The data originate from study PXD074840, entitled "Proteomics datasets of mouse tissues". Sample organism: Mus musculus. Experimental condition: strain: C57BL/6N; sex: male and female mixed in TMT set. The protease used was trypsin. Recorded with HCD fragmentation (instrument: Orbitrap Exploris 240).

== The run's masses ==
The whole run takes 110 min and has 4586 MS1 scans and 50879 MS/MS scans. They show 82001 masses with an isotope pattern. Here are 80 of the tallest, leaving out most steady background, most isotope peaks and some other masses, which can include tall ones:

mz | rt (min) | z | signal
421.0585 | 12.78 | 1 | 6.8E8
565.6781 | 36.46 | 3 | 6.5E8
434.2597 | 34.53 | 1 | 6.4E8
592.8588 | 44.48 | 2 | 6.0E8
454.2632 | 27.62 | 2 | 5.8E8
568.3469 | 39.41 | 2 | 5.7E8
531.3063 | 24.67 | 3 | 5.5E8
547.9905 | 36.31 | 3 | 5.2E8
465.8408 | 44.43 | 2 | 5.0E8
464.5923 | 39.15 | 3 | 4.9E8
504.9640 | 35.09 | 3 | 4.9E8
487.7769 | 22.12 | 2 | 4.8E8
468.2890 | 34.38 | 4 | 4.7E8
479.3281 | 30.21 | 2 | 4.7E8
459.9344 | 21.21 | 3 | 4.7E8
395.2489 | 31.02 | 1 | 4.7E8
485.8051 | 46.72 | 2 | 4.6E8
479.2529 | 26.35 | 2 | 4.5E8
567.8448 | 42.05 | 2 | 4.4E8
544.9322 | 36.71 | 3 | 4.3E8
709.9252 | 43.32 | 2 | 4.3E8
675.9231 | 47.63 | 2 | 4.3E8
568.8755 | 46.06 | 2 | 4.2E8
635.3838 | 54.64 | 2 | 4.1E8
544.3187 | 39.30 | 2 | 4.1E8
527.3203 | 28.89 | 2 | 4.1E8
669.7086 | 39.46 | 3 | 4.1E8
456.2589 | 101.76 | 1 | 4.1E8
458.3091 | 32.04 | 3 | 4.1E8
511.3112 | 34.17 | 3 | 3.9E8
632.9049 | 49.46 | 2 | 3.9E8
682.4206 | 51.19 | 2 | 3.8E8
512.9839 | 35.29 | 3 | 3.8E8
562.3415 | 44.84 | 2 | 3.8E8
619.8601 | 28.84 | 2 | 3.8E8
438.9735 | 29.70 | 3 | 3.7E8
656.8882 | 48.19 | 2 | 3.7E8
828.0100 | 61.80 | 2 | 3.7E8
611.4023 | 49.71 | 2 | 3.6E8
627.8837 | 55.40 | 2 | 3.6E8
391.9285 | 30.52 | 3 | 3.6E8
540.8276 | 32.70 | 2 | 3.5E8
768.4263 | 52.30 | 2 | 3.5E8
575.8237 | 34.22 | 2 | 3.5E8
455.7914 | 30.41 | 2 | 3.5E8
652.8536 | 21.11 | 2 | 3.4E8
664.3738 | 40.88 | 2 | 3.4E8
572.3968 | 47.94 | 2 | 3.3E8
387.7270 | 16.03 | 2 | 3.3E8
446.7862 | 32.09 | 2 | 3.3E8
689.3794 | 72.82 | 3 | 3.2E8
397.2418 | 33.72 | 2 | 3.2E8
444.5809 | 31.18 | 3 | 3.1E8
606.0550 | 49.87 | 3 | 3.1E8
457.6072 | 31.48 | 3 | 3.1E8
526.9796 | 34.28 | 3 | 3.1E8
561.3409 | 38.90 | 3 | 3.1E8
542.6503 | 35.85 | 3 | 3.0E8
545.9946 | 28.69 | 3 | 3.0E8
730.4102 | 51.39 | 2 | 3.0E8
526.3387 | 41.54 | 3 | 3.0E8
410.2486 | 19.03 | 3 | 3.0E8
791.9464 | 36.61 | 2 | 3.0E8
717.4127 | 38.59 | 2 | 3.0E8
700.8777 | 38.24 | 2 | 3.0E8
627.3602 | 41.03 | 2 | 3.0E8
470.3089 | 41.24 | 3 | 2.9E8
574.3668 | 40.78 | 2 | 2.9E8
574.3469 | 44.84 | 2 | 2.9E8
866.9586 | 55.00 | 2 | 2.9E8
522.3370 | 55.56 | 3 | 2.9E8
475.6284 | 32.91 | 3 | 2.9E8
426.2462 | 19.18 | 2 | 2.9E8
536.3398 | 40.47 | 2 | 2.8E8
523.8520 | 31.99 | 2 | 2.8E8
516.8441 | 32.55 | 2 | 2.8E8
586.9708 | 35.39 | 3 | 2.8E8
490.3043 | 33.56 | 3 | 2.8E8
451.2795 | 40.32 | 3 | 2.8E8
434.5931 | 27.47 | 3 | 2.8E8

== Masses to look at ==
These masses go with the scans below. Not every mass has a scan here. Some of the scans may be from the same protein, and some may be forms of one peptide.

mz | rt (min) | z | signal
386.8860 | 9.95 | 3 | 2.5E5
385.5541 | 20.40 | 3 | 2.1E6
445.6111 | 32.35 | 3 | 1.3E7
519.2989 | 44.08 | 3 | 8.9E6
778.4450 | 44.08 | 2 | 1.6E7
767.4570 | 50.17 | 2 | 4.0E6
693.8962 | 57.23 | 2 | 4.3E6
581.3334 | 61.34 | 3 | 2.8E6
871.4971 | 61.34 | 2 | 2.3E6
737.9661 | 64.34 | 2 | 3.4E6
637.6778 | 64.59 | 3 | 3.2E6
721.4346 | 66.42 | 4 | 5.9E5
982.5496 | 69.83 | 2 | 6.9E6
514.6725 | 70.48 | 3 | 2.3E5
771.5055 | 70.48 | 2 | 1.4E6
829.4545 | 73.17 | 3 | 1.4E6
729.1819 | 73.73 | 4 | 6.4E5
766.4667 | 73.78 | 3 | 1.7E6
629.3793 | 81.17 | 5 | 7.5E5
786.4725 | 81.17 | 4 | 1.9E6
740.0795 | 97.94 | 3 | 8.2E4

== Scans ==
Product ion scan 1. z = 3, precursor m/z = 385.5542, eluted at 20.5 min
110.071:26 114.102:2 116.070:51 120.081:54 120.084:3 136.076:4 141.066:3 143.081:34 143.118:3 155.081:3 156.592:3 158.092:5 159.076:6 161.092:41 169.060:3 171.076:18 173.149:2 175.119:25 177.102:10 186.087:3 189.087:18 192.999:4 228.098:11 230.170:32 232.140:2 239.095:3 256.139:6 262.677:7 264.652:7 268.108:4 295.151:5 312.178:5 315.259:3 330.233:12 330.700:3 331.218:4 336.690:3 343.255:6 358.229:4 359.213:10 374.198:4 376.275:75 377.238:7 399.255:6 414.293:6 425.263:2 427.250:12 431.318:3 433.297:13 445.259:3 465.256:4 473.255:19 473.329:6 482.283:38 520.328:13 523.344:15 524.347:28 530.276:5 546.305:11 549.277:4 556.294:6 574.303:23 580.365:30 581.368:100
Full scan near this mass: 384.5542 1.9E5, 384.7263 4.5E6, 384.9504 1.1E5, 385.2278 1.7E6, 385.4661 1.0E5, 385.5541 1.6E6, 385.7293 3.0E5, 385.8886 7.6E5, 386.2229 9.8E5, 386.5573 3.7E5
Ranked matches:
  [+229.1629]-ENTVGLHR (prob. 99%)
Protein: Mitochondrial-processing peptidase subunit alpha (Pmpca, Q9DC61)
Peak assignments: 482.283 -> y4; 230.170 -> whole tag; 110.071 -> immonium H; 175.119 -> y1; 574.303 -> b3; 473.255 -> b2; 546.305 -> a3; 359.213 -> b1; 556.294 -> b3-18; 158.092 -> y1-17; 295.151 -> y2-17; 312.178 -> y2; 331.218 -> a1; 465.256 -> y4-17; 445.259 -> a2; 156.592 -> y2^2+; 425.263 -> y3

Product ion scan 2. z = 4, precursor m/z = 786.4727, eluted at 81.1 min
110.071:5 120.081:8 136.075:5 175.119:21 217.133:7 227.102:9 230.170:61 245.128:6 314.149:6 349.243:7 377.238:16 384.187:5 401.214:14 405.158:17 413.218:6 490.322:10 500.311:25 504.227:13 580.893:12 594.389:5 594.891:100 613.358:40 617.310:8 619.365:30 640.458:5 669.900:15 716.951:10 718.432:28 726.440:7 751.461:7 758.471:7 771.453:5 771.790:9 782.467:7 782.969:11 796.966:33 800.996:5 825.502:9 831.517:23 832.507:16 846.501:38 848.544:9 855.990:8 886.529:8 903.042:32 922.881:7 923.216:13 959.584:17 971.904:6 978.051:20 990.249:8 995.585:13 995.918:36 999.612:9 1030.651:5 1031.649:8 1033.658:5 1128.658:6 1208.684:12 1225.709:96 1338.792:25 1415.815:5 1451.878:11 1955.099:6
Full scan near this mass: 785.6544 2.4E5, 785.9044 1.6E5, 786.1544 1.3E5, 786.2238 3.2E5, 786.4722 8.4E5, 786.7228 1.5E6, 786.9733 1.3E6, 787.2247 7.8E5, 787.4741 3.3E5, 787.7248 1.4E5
Ranked matches:
  [+229.1629]-FLEVIK[+229.1629]PFC[+57.0215]VILPEIQK[+229.1629]PER (prob. 99%)
Protein: Protein transport protein Sec61 subunit alpha isoform 1 (Sec61a1, P61620)
Peak assignments: 594.891 -> b6^2+; 1225.709 -> y8; 230.170 -> whole tag; 613.358 -> y8^2+; 846.501 -> b10^2+; 796.966 -> b9^2+; 903.042 -> b11^2+; 619.365 -> b3; 718.432 -> b4; 500.311 -> y6^2+; 1338.792 -> y9; 831.517 -> b5; 175.119 -> y1; 978.051 -> y14^2+; 959.584 -> b12^2+; 405.158 -> PFC[+57.0215] internal; 377.238 -> b1; 669.900 -> y9^2+; 401.214 -> y3; 923.216 -> y19^3+ M+1; 504.227 -> PFC[+57.0215]V internal; 1208.684 -> y8-17; 1451.878 -> y10; 490.322 -> b2; 716.951 -> b8^2+; 999.612 -> y6; 825.502 -> PEIQK[+229.1629] internal; 771.790 -> y15^3+ M+1; 227.102 -> PE internal; 120.081 -> immonium F; 855.990 -> y12^2+; 990.249 -> b19^3+; 617.310 -> PFC[+57.0215]VI internal; 886.529 -> y5; 217.133 -> PF-28 internal; 758.471 -> y4; 349.243 -> a1; 922.881 -> y19^3+; 726.440 -> y10^2+; 1955.099 -> y14; 245.128 -> PF internal; 1128.658 -> y7; 771.453 -> y15^3+; 384.187 -> y3-17

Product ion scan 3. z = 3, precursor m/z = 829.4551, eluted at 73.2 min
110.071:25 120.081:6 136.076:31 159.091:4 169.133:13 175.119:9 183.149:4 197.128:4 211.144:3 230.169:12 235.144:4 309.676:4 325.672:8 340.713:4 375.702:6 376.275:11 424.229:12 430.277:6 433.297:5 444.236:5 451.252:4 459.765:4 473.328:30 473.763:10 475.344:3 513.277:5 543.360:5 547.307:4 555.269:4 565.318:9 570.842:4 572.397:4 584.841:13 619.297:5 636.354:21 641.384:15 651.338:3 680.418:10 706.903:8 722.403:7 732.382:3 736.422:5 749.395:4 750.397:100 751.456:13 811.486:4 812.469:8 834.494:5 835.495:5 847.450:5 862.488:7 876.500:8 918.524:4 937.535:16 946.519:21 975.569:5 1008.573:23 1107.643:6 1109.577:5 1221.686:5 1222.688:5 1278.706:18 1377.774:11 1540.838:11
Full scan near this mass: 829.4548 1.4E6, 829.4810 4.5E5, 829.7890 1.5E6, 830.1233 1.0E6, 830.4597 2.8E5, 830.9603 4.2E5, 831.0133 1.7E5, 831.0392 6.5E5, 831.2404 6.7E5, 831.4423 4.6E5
Ranked matches:
  [+229.1629]-FSTANPVYVGNVAWAHILAAR (prob. 99%)
Protein: 3 beta-hydroxysteroid dehydrogenase/Delta 5-->4-isomerase type 3 (Hsd3b3, P26150) (or a close relative)
Peak assignments: 750.397 -> b5; 136.076 -> immonium Y; 110.071 -> immonium H; 1008.573 -> y9; 636.354 -> b4; 946.519 -> b7; 1278.706 -> y12; 937.535 -> y8; 169.133 -> PV-28 internal; 751.456 -> y7; 230.169 -> whole tag; 1540.838 -> y14; 1377.774 -> y13; 680.418 -> y6; 565.318 -> b3; 175.119 -> y1; 722.403 -> a5; 430.277 -> y4; 120.081 -> immonium F; 1107.643 -> y10; 847.450 -> b6; 1109.577 -> b8; 543.360 -> y5; 1222.688 -> y11 M+1; 1221.686 -> y11; 159.091 -> immonium W; 918.524 -> a7; 197.128 -> PV internal; 340.713 -> y6^2+; 547.307 -> b3-18; 732.382 -> b5-18

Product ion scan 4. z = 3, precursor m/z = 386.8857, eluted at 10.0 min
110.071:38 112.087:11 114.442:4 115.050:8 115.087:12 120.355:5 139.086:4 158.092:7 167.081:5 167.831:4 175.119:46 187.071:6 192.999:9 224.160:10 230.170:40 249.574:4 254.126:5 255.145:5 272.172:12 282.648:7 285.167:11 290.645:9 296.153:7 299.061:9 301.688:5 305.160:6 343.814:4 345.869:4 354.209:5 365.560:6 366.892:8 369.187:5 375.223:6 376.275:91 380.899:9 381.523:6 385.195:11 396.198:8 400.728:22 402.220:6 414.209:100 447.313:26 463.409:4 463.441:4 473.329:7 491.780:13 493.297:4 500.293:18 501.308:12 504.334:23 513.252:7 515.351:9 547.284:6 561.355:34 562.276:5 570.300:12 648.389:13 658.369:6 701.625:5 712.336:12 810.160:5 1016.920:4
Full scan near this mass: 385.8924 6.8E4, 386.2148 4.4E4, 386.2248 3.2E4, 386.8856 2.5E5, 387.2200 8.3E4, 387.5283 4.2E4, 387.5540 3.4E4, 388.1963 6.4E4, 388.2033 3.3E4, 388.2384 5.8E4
Ranked matches:
  RGAEPSGGAK[+229.1629] (prob. 99%)
Protein: Trimeric intracellular cation channel type B (Tmem38b, Q9DAV9)
Peak assignments: 414.209 -> b4; 376.275 -> y1; 230.170 -> whole tag; 561.355 -> y4; 447.313 -> y2; 504.334 -> y3; 648.389 -> y5; 712.336 -> b8; 285.167 -> b3; 112.087 -> immonium R-17; 224.160 -> y2^2+; 290.645 -> b6-18^2+; 396.198 -> b4-18; 115.050 -> GG internal

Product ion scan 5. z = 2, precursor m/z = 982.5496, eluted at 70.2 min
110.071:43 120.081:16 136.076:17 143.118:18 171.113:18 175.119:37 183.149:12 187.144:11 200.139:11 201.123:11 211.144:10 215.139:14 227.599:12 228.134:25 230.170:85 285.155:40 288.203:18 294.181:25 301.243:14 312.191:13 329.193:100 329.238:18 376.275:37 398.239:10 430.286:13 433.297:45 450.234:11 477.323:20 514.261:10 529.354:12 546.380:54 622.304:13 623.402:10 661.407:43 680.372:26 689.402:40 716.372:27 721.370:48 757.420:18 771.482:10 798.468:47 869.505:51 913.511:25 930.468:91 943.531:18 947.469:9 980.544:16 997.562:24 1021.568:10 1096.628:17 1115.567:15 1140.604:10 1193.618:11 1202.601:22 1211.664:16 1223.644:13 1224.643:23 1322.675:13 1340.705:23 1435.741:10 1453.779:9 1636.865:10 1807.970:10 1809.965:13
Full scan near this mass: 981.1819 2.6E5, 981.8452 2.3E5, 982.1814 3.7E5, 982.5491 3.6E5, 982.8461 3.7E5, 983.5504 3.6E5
Ranked matches:
  [+229.1629]-VTVLEGDILDTQYLR (prob. 90%)
Protein: 3 beta-hydroxysteroid dehydrogenase/Delta 5-->4-isomerase type 3 (Hsd3b3, P26150) (or a close relative)
Peak assignments: 230.170 -> whole tag; 175.119 -> y1; 680.372 -> y5; 329.238 -> b1; 288.203 -> y2; 943.531 -> b7; 136.076 -> immonium Y; 301.243 -> a1; 430.286 -> b2; 529.354 -> b3; 1193.618 -> y10; 771.482 -> b5; 1021.568 -> y8; 1435.741 -> y12
Likely interfering peptide: [+229.1629]-DNYVPEVSALDQEIIEVDPDTK[+229.1629] (3+, m/z 983.18): 376.275 -> y1; 477.323 -> y2; 622.304 -> b3; 689.402 -> y4; 721.370 -> b4; 947.469 -> b6

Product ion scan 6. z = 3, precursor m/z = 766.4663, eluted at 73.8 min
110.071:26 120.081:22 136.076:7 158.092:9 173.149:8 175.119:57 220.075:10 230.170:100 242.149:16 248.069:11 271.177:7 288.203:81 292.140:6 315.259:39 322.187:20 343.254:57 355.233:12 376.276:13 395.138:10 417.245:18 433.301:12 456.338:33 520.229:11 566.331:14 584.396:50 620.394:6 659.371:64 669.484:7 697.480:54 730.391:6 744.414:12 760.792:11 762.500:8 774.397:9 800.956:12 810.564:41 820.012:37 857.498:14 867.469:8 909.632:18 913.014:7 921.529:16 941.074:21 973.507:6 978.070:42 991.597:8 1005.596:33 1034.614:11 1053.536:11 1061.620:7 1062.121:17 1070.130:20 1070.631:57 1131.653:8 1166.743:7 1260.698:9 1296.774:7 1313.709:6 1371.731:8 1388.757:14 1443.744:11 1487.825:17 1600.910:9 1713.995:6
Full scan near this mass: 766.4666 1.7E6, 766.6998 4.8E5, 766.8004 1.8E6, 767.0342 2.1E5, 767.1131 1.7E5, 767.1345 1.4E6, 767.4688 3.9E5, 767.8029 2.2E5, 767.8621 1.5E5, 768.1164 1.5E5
Ranked matches:
  [+229.1629]-IIQLLVQEK[+229.1629]DLEEIR (prob. 99%)
Protein: 3 beta-hydroxysteroid dehydrogenase/Delta 5-->4-isomerase type 3 (Hsd3b3, P26150)
Peak assignments: 230.170 -> whole tag; 288.203 -> y2; 659.371 -> y5; 343.254 -> b1; 175.119 -> y1; 697.480 -> b4; 584.396 -> b3; 978.070 -> y14^2+; 810.564 -> b5; 315.259 -> a1; 820.012 -> b10^2+; 456.338 -> b2; 1005.596 -> b13^2+; 941.074 -> b12^2+; 417.245 -> y3; 909.632 -> b6; 1487.825 -> y10; 921.529 -> y13^2+; 242.149 -> IQ internal; 566.331 -> y7^2+; 1388.757 -> y9; 857.498 -> y12^2+; 744.414 -> y10^2+; 800.956 -> y11^2+; 355.233 -> IQL internal; 760.792 -> precursor-17^3+; 1600.910 -> y11; 1260.698 -> y8; 774.397 -> y6; 158.092 -> y1-17; 1371.731 -> y9-17; 1131.653 -> y7; 762.500 -> b9^2+; 913.014 -> y13-17^2+; 669.484 -> a4; 271.177 -> y2-17; 1166.743 -> b8; 1713.995 -> y12; 730.391 -> QEK[+229.1629]D internal

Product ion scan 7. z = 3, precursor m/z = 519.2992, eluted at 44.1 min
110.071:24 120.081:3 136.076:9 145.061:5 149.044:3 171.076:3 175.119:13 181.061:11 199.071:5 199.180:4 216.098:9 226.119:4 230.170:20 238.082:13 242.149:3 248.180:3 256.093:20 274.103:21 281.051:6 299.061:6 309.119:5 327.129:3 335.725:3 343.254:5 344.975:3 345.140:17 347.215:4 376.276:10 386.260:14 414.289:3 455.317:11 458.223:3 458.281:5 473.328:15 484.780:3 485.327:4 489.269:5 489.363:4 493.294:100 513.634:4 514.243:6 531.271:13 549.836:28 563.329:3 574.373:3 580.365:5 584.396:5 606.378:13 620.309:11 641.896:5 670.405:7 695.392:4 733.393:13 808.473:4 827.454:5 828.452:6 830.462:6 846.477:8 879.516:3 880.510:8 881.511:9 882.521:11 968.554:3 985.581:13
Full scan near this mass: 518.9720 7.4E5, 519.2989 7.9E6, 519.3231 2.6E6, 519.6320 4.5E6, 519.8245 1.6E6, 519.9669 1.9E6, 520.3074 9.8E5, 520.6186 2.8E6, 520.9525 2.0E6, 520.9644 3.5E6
Ranked matches:
  [+42.0106]-SSGALLPK[+229.1629]PQMR (prob. 99%)
Protein: Cytochrome c oxidase subunit 6C (Cox6c, Q9CPQ1)
Peak assignments: 493.294 -> y6^2+; 549.836 -> y7^2+; 274.103 -> b3; 230.170 -> whole tag; 256.093 -> b3-18; 345.140 -> b4; 606.378 -> y8^2+; 531.271 -> y4; 175.119 -> y1; 985.581 -> y6; 455.317 -> PK[+229.1629] internal; 216.098 -> SGA internal; 670.405 -> y10^2+; 514.243 -> y4-17; 641.896 -> y9^2+; 199.071 -> b2-18; 145.061 -> SG internal; 226.119 -> PQ internal; 484.780 -> y6-17^2+; 327.129 -> b4-18; 968.554 -> y6-17; 242.149 -> GAL internal; 458.223 -> b5

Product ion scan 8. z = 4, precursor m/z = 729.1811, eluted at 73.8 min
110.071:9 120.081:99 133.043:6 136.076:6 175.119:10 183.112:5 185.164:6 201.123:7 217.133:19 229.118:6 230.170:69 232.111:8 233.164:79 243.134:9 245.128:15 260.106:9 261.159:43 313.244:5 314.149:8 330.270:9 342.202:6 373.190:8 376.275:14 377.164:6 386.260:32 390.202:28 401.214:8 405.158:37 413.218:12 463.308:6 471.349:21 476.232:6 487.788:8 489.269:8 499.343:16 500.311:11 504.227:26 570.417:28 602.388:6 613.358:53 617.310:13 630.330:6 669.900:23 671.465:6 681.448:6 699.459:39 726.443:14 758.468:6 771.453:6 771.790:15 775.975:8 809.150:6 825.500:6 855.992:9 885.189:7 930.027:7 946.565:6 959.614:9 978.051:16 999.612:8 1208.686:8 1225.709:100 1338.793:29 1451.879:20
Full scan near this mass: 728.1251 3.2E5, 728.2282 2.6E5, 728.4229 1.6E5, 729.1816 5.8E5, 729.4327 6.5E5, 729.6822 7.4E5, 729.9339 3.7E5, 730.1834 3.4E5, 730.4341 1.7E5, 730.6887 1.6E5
Relative to scan 2, the neutral mass is about 229.17 Da lighter. The peaks in common include that scan's y8^2+, y9, y9^2+, y10, y10^2+, y12^2+, y14^2+ and y15^3+. Moved by the same mass: scan 2's b2 to 261.159, b3 to 390.202, b4 to 489.269.
Ranked matches:
  FLEVIK[+229.1629]PFC[+57.0215]VILPEIQK[+229.1629]PER (prob. 99%)
Protein: Protein transport protein Sec61 subunit alpha isoform 1 (Sec61a1, P61620)
Peak assignments: 1225.709 -> y8; 120.081 -> immonium F; 233.164 -> a2; 230.170 -> whole tag; 613.358 -> y8^2+; 261.159 -> b2; 699.459 -> EVIK[+229.1629] internal; 405.158 -> PFC[+57.0215] internal; 1338.793 -> y9; 390.202 -> b3; 570.417 -> VIK[+229.1629] internal; 504.227 -> PFC[+57.0215]V internal; 669.900 -> y9^2+; 471.349 -> IK[+229.1629] internal; 1451.879 -> y10; 217.133 -> PF-28 internal; 978.051 -> y14^2+; 245.128 -> PF internal; 771.790 -> y15^3+ M+1; 726.443 -> y10^2+; 617.310 -> PFC[+57.0215]VI internal; 500.311 -> y6^2+; 175.119 -> y1; 959.614 -> b6; 243.134 -> LE internal; 855.992 -> y12^2+; 260.106 -> C[+57.0215]V internal; 401.214 -> y3; 373.190 -> C[+57.0215]VI internal; 232.111 -> C[+57.0215]V-28 internal; 999.612 -> y6; 489.269 -> b4; 775.975 -> y11^2+; 1208.686 -> y8-17; 885.189 -> y18^3+; 201.123 -> EV-28 internal; 602.388 -> K[+229.1629]PF internal; 771.453 -> y15^3+; 229.118 -> EV internal; 809.150 -> y16^3+; 342.202 -> LEV internal; 825.500 -> PEIQK[+229.1629] internal; 133.043 -> immonium C(cam); 758.468 -> y4

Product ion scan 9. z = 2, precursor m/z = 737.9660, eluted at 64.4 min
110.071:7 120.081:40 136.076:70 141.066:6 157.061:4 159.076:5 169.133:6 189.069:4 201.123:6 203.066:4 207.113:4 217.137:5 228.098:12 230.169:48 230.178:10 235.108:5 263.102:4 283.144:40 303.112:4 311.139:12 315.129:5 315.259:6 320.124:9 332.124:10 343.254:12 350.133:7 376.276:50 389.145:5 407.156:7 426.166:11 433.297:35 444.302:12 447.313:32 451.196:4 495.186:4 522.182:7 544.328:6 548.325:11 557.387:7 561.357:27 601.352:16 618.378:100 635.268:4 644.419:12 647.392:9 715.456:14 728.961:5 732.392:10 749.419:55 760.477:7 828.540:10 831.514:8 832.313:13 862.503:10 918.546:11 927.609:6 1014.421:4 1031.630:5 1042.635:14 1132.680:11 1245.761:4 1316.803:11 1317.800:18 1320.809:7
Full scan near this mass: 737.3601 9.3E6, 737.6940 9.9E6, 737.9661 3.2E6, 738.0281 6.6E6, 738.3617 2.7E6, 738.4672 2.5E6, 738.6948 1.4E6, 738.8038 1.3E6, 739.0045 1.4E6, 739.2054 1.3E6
Ranked matches:
  [+229.1629]-LTLSALVDGK[+229.1629] (prob. 99%)
Protein: Non-selective voltage-gated ion channel VDAC2 (Vdac2, Q60930)
Peak assignments: 376.276 -> y1; 230.169 -> whole tag; 433.297 -> y2; 715.456 -> b5; 1042.635 -> b8; 444.302 -> b2; 343.254 -> b1; 644.419 -> b4; 548.325 -> y3; 918.546 -> y7; 1132.680 -> y9; 828.540 -> b6; 647.392 -> y4; 831.514 -> y6; 557.387 -> b3; 760.477 -> y5; 927.609 -> b7; 315.259 -> a1; 1031.630 -> y8; 728.961 -> precursor-18^2+

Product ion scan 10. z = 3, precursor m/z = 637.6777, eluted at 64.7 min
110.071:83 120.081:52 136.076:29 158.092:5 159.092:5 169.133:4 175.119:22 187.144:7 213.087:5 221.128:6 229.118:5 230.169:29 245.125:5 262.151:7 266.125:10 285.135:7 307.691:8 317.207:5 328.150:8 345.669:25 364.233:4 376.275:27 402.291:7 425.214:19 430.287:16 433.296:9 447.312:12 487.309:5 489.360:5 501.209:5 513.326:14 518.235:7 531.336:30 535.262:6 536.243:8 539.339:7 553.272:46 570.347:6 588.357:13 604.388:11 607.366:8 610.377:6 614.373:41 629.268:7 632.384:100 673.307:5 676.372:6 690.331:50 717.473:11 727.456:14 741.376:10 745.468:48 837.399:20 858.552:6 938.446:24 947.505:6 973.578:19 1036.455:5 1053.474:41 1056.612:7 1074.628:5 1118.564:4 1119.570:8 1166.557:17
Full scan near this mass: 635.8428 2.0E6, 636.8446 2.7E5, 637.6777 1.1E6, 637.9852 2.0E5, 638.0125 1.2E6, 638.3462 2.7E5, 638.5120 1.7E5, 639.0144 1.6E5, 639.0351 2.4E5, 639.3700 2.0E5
Ranked matches:
  [+229.1629]-SITTIIDTFHQYSR (prob. 99%)
Protein: Protein S100-A9 (S100a9, P31725)
Peak assignments: 632.384 -> b4; 110.071 -> immonium H; 120.081 -> immonium F; 690.331 -> y5; 745.468 -> b5; 553.272 -> y4; 614.373 -> b4-18; 1053.474 -> y8; 531.336 -> b3; 136.076 -> immonium Y; 230.169 -> whole tag; 345.669 -> y5^2+; 938.446 -> y7; 175.119 -> y1; 837.399 -> y6; 425.214 -> y3; 973.578 -> b7; 1166.557 -> y9; 430.287 -> b2; 513.326 -> b3-18; 727.456 -> b5-18; 717.473 -> a5; 604.388 -> a4; 741.376 -> y12^2+; 266.125 -> HQ internal; 536.243 -> y4-17; 285.135 -> FH internal; 402.291 -> a2; 1056.612 -> b8-18; 518.235 -> y8-18^2+; 262.151 -> y2; 535.262 -> y4-18; 858.552 -> b6; 1036.455 -> y8-17; 673.307 -> y5-17; 158.092 -> y1-17; 1074.628 -> b8; 245.125 -> y2-17; 501.209 -> DTFH internal; 229.118 -> ID internal

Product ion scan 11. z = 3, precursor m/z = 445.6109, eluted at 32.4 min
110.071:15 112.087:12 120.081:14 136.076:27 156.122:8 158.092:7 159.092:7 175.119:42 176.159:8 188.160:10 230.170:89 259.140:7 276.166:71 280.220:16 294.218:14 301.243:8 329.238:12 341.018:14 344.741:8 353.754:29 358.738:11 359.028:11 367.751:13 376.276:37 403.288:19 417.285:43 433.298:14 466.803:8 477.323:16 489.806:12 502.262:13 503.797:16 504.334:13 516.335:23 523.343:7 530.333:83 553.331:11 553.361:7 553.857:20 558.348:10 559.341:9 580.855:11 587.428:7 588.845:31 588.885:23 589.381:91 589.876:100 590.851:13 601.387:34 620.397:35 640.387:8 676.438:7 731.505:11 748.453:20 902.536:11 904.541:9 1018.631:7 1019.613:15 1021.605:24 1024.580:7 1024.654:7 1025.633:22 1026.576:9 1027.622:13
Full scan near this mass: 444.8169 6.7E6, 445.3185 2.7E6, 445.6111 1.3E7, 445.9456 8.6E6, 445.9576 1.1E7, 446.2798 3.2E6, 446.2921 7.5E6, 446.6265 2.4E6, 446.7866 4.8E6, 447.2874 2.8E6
Ranked matches:
  [+229.1629]-VFK[+229.1629]PETR (prob. 95%)
Protein: 3 beta-hydroxysteroid dehydrogenase/Delta 5-->4-isomerase type 3 (Hsd3b3, P26150)
Peak assignments: 230.170 -> whole tag; 530.333 -> b5^2+; 276.166 -> y2; 417.285 -> b3^2+; 175.119 -> y1; 503.797 -> y6^2+; 120.081 -> immonium F; 502.262 -> y4; 112.087 -> immonium R-17; 329.238 -> b1; 580.855 -> b6^2+; 301.243 -> a1; 158.092 -> y1-17; 259.140 -> y2-17

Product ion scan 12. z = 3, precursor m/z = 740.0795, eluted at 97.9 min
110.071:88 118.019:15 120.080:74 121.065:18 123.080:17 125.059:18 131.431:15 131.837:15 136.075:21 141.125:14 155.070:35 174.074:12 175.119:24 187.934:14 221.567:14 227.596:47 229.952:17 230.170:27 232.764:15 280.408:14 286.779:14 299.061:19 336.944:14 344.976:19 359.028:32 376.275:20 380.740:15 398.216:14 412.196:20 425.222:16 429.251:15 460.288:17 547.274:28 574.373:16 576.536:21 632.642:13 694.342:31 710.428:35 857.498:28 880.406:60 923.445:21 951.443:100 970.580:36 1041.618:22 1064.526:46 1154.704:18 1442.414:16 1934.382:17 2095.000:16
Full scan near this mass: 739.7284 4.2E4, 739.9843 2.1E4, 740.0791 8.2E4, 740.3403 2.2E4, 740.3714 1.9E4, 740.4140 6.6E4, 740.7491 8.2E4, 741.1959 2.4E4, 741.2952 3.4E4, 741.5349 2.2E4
Ranked matches:
  [+229.1629]-GMEFEGAIIALFHLLATR (prob. 99%)
Protein: Protein transport protein Sec61 subunit alpha isoform 1 (Sec61a1, P61620)
Peak assignments: 951.443 -> b7; 110.071 -> immonium H; 120.080 -> immonium F; 880.406 -> b6; 1064.526 -> b8; 970.580 -> y8; 710.428 -> y6; 694.342 -> b4; 547.274 -> b3; 857.498 -> y7; 230.170 -> whole tag; 175.119 -> y1; 1041.618 -> y9; 923.445 -> a7; 1154.704 -> y10; 460.288 -> y4; 429.251 -> y7^2+; 398.216 -> LFH internal

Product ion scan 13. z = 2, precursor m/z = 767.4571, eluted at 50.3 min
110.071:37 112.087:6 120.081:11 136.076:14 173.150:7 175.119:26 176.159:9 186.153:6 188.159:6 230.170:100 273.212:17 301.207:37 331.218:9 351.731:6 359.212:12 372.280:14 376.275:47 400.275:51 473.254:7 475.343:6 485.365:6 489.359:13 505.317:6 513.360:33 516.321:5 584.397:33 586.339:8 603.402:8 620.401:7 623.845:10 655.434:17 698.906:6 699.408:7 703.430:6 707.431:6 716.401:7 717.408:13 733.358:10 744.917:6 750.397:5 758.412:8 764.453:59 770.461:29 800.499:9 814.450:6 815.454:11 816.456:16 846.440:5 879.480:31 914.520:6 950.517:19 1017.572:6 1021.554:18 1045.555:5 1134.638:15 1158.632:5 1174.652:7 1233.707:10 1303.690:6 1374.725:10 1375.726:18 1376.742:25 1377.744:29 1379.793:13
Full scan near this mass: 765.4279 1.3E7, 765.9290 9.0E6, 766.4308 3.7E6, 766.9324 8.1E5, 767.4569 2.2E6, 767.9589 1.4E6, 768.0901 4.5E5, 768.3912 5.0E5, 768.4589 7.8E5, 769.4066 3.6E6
Ranked matches:
  [+229.1629]-AVLAAN[+0.9840]GSMLK[+229.1629] (prob. 99%)
Protein: 3 beta-hydroxysteroid dehydrogenase/Delta 5-->4-isomerase type 3 (Hsd3b3, P26150) (or a close relative)
Peak assignments: 230.170 -> whole tag; 764.453 -> y5; 400.275 -> b2; 376.275 -> y1; 301.207 -> b1; 513.360 -> b3; 584.397 -> b4; 879.480 -> y6; 770.461 -> b6; 950.517 -> y7; 1021.554 -> y8; 655.434 -> b5; 273.212 -> a1; 1134.638 -> y9; 372.280 -> a2; 489.359 -> y2; 1233.707 -> y10; 620.401 -> y3; 707.431 -> y4; 485.365 -> a3; 914.520 -> b8; 1158.632 -> b10; 1045.555 -> b9

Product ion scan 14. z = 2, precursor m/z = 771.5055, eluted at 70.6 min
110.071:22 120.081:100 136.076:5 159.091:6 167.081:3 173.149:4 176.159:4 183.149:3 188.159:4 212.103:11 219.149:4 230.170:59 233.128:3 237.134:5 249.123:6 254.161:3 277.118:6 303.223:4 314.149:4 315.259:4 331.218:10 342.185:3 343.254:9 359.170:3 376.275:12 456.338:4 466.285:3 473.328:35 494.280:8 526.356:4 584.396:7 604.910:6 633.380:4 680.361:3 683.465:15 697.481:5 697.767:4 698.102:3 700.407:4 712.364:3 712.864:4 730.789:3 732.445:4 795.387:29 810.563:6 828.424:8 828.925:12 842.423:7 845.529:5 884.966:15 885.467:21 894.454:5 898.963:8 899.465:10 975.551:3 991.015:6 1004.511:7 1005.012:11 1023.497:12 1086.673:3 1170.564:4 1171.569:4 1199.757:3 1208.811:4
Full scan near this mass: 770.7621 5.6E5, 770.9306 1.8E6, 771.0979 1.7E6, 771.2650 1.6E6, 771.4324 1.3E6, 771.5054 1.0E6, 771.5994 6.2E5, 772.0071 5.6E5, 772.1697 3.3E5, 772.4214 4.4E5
Compared with scan 6, this peptide measures about 755.38 Da lighter. Recurring here: scan 6's b1, b2, b3, b4 and b5. Shifted by that mass: that scan's y7 to 376.275 (y1 here), y9 to 633.380 (y3 here), y10 to 732.445 (y4 here), y11 to 845.529 (y5 here).
Ranked matches:
  [+229.1629]-IIQLLVQEK[+229.1629] (prob. 90%)
Protein: 3 beta-hydroxysteroid dehydrogenase/Delta 5-->4-isomerase type 3 (Hsd3b3, P26150)
Peak assignments: 230.170 -> whole tag; 376.275 -> y1; 343.254 -> b1; 584.396 -> b3; 810.563 -> b5; 697.481 -> b4; 845.529 -> y5; 456.338 -> b2; 315.259 -> a1; 732.445 -> y4; 633.380 -> y3; 1086.673 -> y7; 1199.757 -> y8
Likely interfering peptide: [+229.1629]-TYWDVEFPRPYLPNFEFVGGLHC[+57.0215]K[+229.1629]PAK[+229.1629]PLPK[+229.1629] (6+, m/z 770.76): 473.328 -> y2; 494.280 -> b2; 680.361 -> b3; 683.465 -> y4; 795.387 -> b4; 894.454 -> b5; 1023.497 -> b6; 1170.564 -> b7; 1208.811 -> y7

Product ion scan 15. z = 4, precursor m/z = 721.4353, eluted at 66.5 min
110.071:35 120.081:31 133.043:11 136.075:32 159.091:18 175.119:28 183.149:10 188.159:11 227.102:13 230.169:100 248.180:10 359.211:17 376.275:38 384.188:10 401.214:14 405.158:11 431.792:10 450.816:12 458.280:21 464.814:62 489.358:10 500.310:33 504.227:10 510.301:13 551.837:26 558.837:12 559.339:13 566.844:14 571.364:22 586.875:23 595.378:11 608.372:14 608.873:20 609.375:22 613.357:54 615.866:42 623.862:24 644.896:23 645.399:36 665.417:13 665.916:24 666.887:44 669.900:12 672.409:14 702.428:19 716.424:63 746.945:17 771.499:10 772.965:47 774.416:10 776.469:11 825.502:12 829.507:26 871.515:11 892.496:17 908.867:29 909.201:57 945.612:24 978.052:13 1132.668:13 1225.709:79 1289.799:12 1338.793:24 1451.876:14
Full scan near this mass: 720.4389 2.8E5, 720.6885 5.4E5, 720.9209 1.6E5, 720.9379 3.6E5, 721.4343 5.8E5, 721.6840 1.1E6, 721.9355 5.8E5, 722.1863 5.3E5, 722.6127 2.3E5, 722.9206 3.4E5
Relative to scan 8, the neutral mass is about 30.98 Da lighter. Recurring here: scan 8's y3, y6^2+, y8, y8^2+, y9, y9^2+, y10 and y14^2+. Shifted by that mass: that scan's b3 to 359.211 (b1 here), b4 to 458.280 (b2 here).
Ranked matches:
  [+229.1629]-EVIK[+229.1629]PFC[+57.0215]VILPEIQK[+229.1629]PER (prob. 99%)
Protein: Protein transport protein Sec61 subunit alpha isoform 1 (Sec61a1, P61620)
Peak assignments: 230.169 -> whole tag; 1225.709 -> y8; 716.424 -> b8^2+; 464.814 -> b4^2+; 613.357 -> y8^2+; 772.965 -> b9^2+; 666.887 -> b7^2+; 500.310 -> y6^2+; 120.081 -> immonium F; 175.119 -> y1; 829.507 -> b10^2+; 1338.793 -> y9; 586.875 -> b6^2+; 571.364 -> b3; 458.280 -> b2; 359.211 -> b1; 401.214 -> y3; 1451.876 -> y10; 978.052 -> y14^2+; 227.102 -> PE internal; 825.502 -> PEIQK[+229.1629] internal; 669.900 -> y9^2+; 405.158 -> PFC[+57.0215] internal; 133.043 -> immonium C(cam); 384.188 -> y3-17; 504.227 -> PFC[+57.0215]V internal

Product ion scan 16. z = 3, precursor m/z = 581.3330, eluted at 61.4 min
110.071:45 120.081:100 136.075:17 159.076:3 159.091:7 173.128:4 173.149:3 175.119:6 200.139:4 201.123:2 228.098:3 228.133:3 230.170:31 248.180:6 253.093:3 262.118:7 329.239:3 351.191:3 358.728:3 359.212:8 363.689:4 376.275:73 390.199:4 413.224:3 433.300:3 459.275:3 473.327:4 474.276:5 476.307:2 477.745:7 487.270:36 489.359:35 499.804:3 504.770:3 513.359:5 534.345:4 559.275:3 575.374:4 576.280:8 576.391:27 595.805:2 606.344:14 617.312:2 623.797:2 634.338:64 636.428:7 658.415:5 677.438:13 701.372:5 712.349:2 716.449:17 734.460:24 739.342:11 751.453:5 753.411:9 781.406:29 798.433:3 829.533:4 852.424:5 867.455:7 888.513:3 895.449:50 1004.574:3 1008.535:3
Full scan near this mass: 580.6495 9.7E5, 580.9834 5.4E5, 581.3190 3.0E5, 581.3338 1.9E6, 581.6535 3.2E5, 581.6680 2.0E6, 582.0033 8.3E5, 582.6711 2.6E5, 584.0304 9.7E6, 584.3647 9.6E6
Ranked matches:
  [+229.1629]-EQFFNLGTSIK[+229.1629] (prob. 99%)
Protein: 3 beta-hydroxysteroid dehydrogenase/Delta 5-->4-isomerase type 3 (Hsd3b3, P26150)
Peak assignments: 120.081 -> immonium F; 376.275 -> y1; 634.338 -> b3; 895.449 -> b5; 487.270 -> b2; 489.359 -> y2; 230.170 -> whole tag; 781.406 -> b4; 576.391 -> y3; 734.460 -> y5; 716.449 -> y5-18; 606.344 -> a3; 677.438 -> y4; 753.411 -> a4; 359.212 -> b1; 867.455 -> a5; 262.118 -> FN internal; 200.139 -> NL-28 internal; 173.128 -> SI-28 internal; 829.533 -> y6-18; 358.728 -> y5-18^2+; 228.133 -> NL internal; 459.275 -> a2; 159.076 -> GT internal; 1008.535 -> b6; 617.312 -> b3-17; 201.123 -> SI internal

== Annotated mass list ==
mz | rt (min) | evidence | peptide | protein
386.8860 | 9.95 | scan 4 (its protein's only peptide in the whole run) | RGAEPSGGAK[+229.1629] | Tmem38b (rests on one peptide)
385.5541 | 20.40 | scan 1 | [+229.1629]-ENTVGLHR | Pmpca
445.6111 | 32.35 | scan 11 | [+229.1629]-VFK[+229.1629]PETR | Hsd3b3
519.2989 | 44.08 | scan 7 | [+42.0106]-SSGALLPK[+229.1629]PQMR | Cox6c
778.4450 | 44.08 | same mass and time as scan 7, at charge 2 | [+42.0106]-SSGALLPK[+229.1629]PQMR | Cox6c
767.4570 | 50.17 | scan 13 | [+229.1629]-AVLAAN[+0.9840]GSMLK[+229.1629] | Hsd3b3 (or a close relative)
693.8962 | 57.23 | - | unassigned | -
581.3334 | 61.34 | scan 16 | [+229.1629]-EQFFNLGTSIK[+229.1629] | Hsd3b3
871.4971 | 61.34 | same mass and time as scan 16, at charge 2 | [+229.1629]-EQFFNLGTSIK[+229.1629] | Hsd3b3
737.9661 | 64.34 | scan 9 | [+229.1629]-LTLSALVDGK[+229.1629] | Vdac2
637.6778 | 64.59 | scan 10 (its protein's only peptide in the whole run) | [+229.1629]-SITTIIDTFHQYSR | S100a9 (rests on one peptide)
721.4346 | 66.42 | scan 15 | [+229.1629]-EVIK[+229.1629]PFC[+57.0215]VILPEIQK[+229.1629]PER | Sec61a1
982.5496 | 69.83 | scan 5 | [+229.1629]-VTVLEGDILDTQYLR | Hsd3b3 (or a close relative)
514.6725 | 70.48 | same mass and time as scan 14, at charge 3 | [+229.1629]-IIQLLVQEK[+229.1629] | Hsd3b3
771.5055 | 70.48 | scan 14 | [+229.1629]-IIQLLVQEK[+229.1629] | Hsd3b3
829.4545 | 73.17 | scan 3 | [+229.1629]-FSTANPVYVGNVAWAHILAAR | Hsd3b3 (or a close relative)
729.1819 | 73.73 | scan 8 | FLEVIK[+229.1629]PFC[+57.0215]VILPEIQK[+229.1629]PER | Sec61a1
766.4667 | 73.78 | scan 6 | [+229.1629]-IIQLLVQEK[+229.1629]DLEEIR | Hsd3b3
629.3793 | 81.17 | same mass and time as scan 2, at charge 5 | [+229.1629]-FLEVIK[+229.1629]PFC[+57.0215]VILPEIQK[+229.1629]PER | Sec61a1
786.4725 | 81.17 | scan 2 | [+229.1629]-FLEVIK[+229.1629]PFC[+57.0215]VILPEIQK[+229.1629]PER | Sec61a1
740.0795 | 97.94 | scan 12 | [+229.1629]-GMEFEGAIIALFHLLATR | Sec61a1

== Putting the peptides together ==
- Scans 2, 8, 12 and 15: 3 peptides of Protein transport protein Sec61 subunit alpha isoform 1 (Sec61a1, P61620). These scans cover residues 5-24 and 206-223 of its 476 residues.
- Scans 3, 5, 6, 11, 13, 14 and 16: 7 peptides of 3 beta-hydroxysteroid dehydrogenase/Delta 5-->4-isomerase type 3 (Hsd3b3, P26150). These scans cover residues 19-33, 38-70, 165-175 and 218-238 of its 373 residues. 3 of the peptides could also come from a close relative.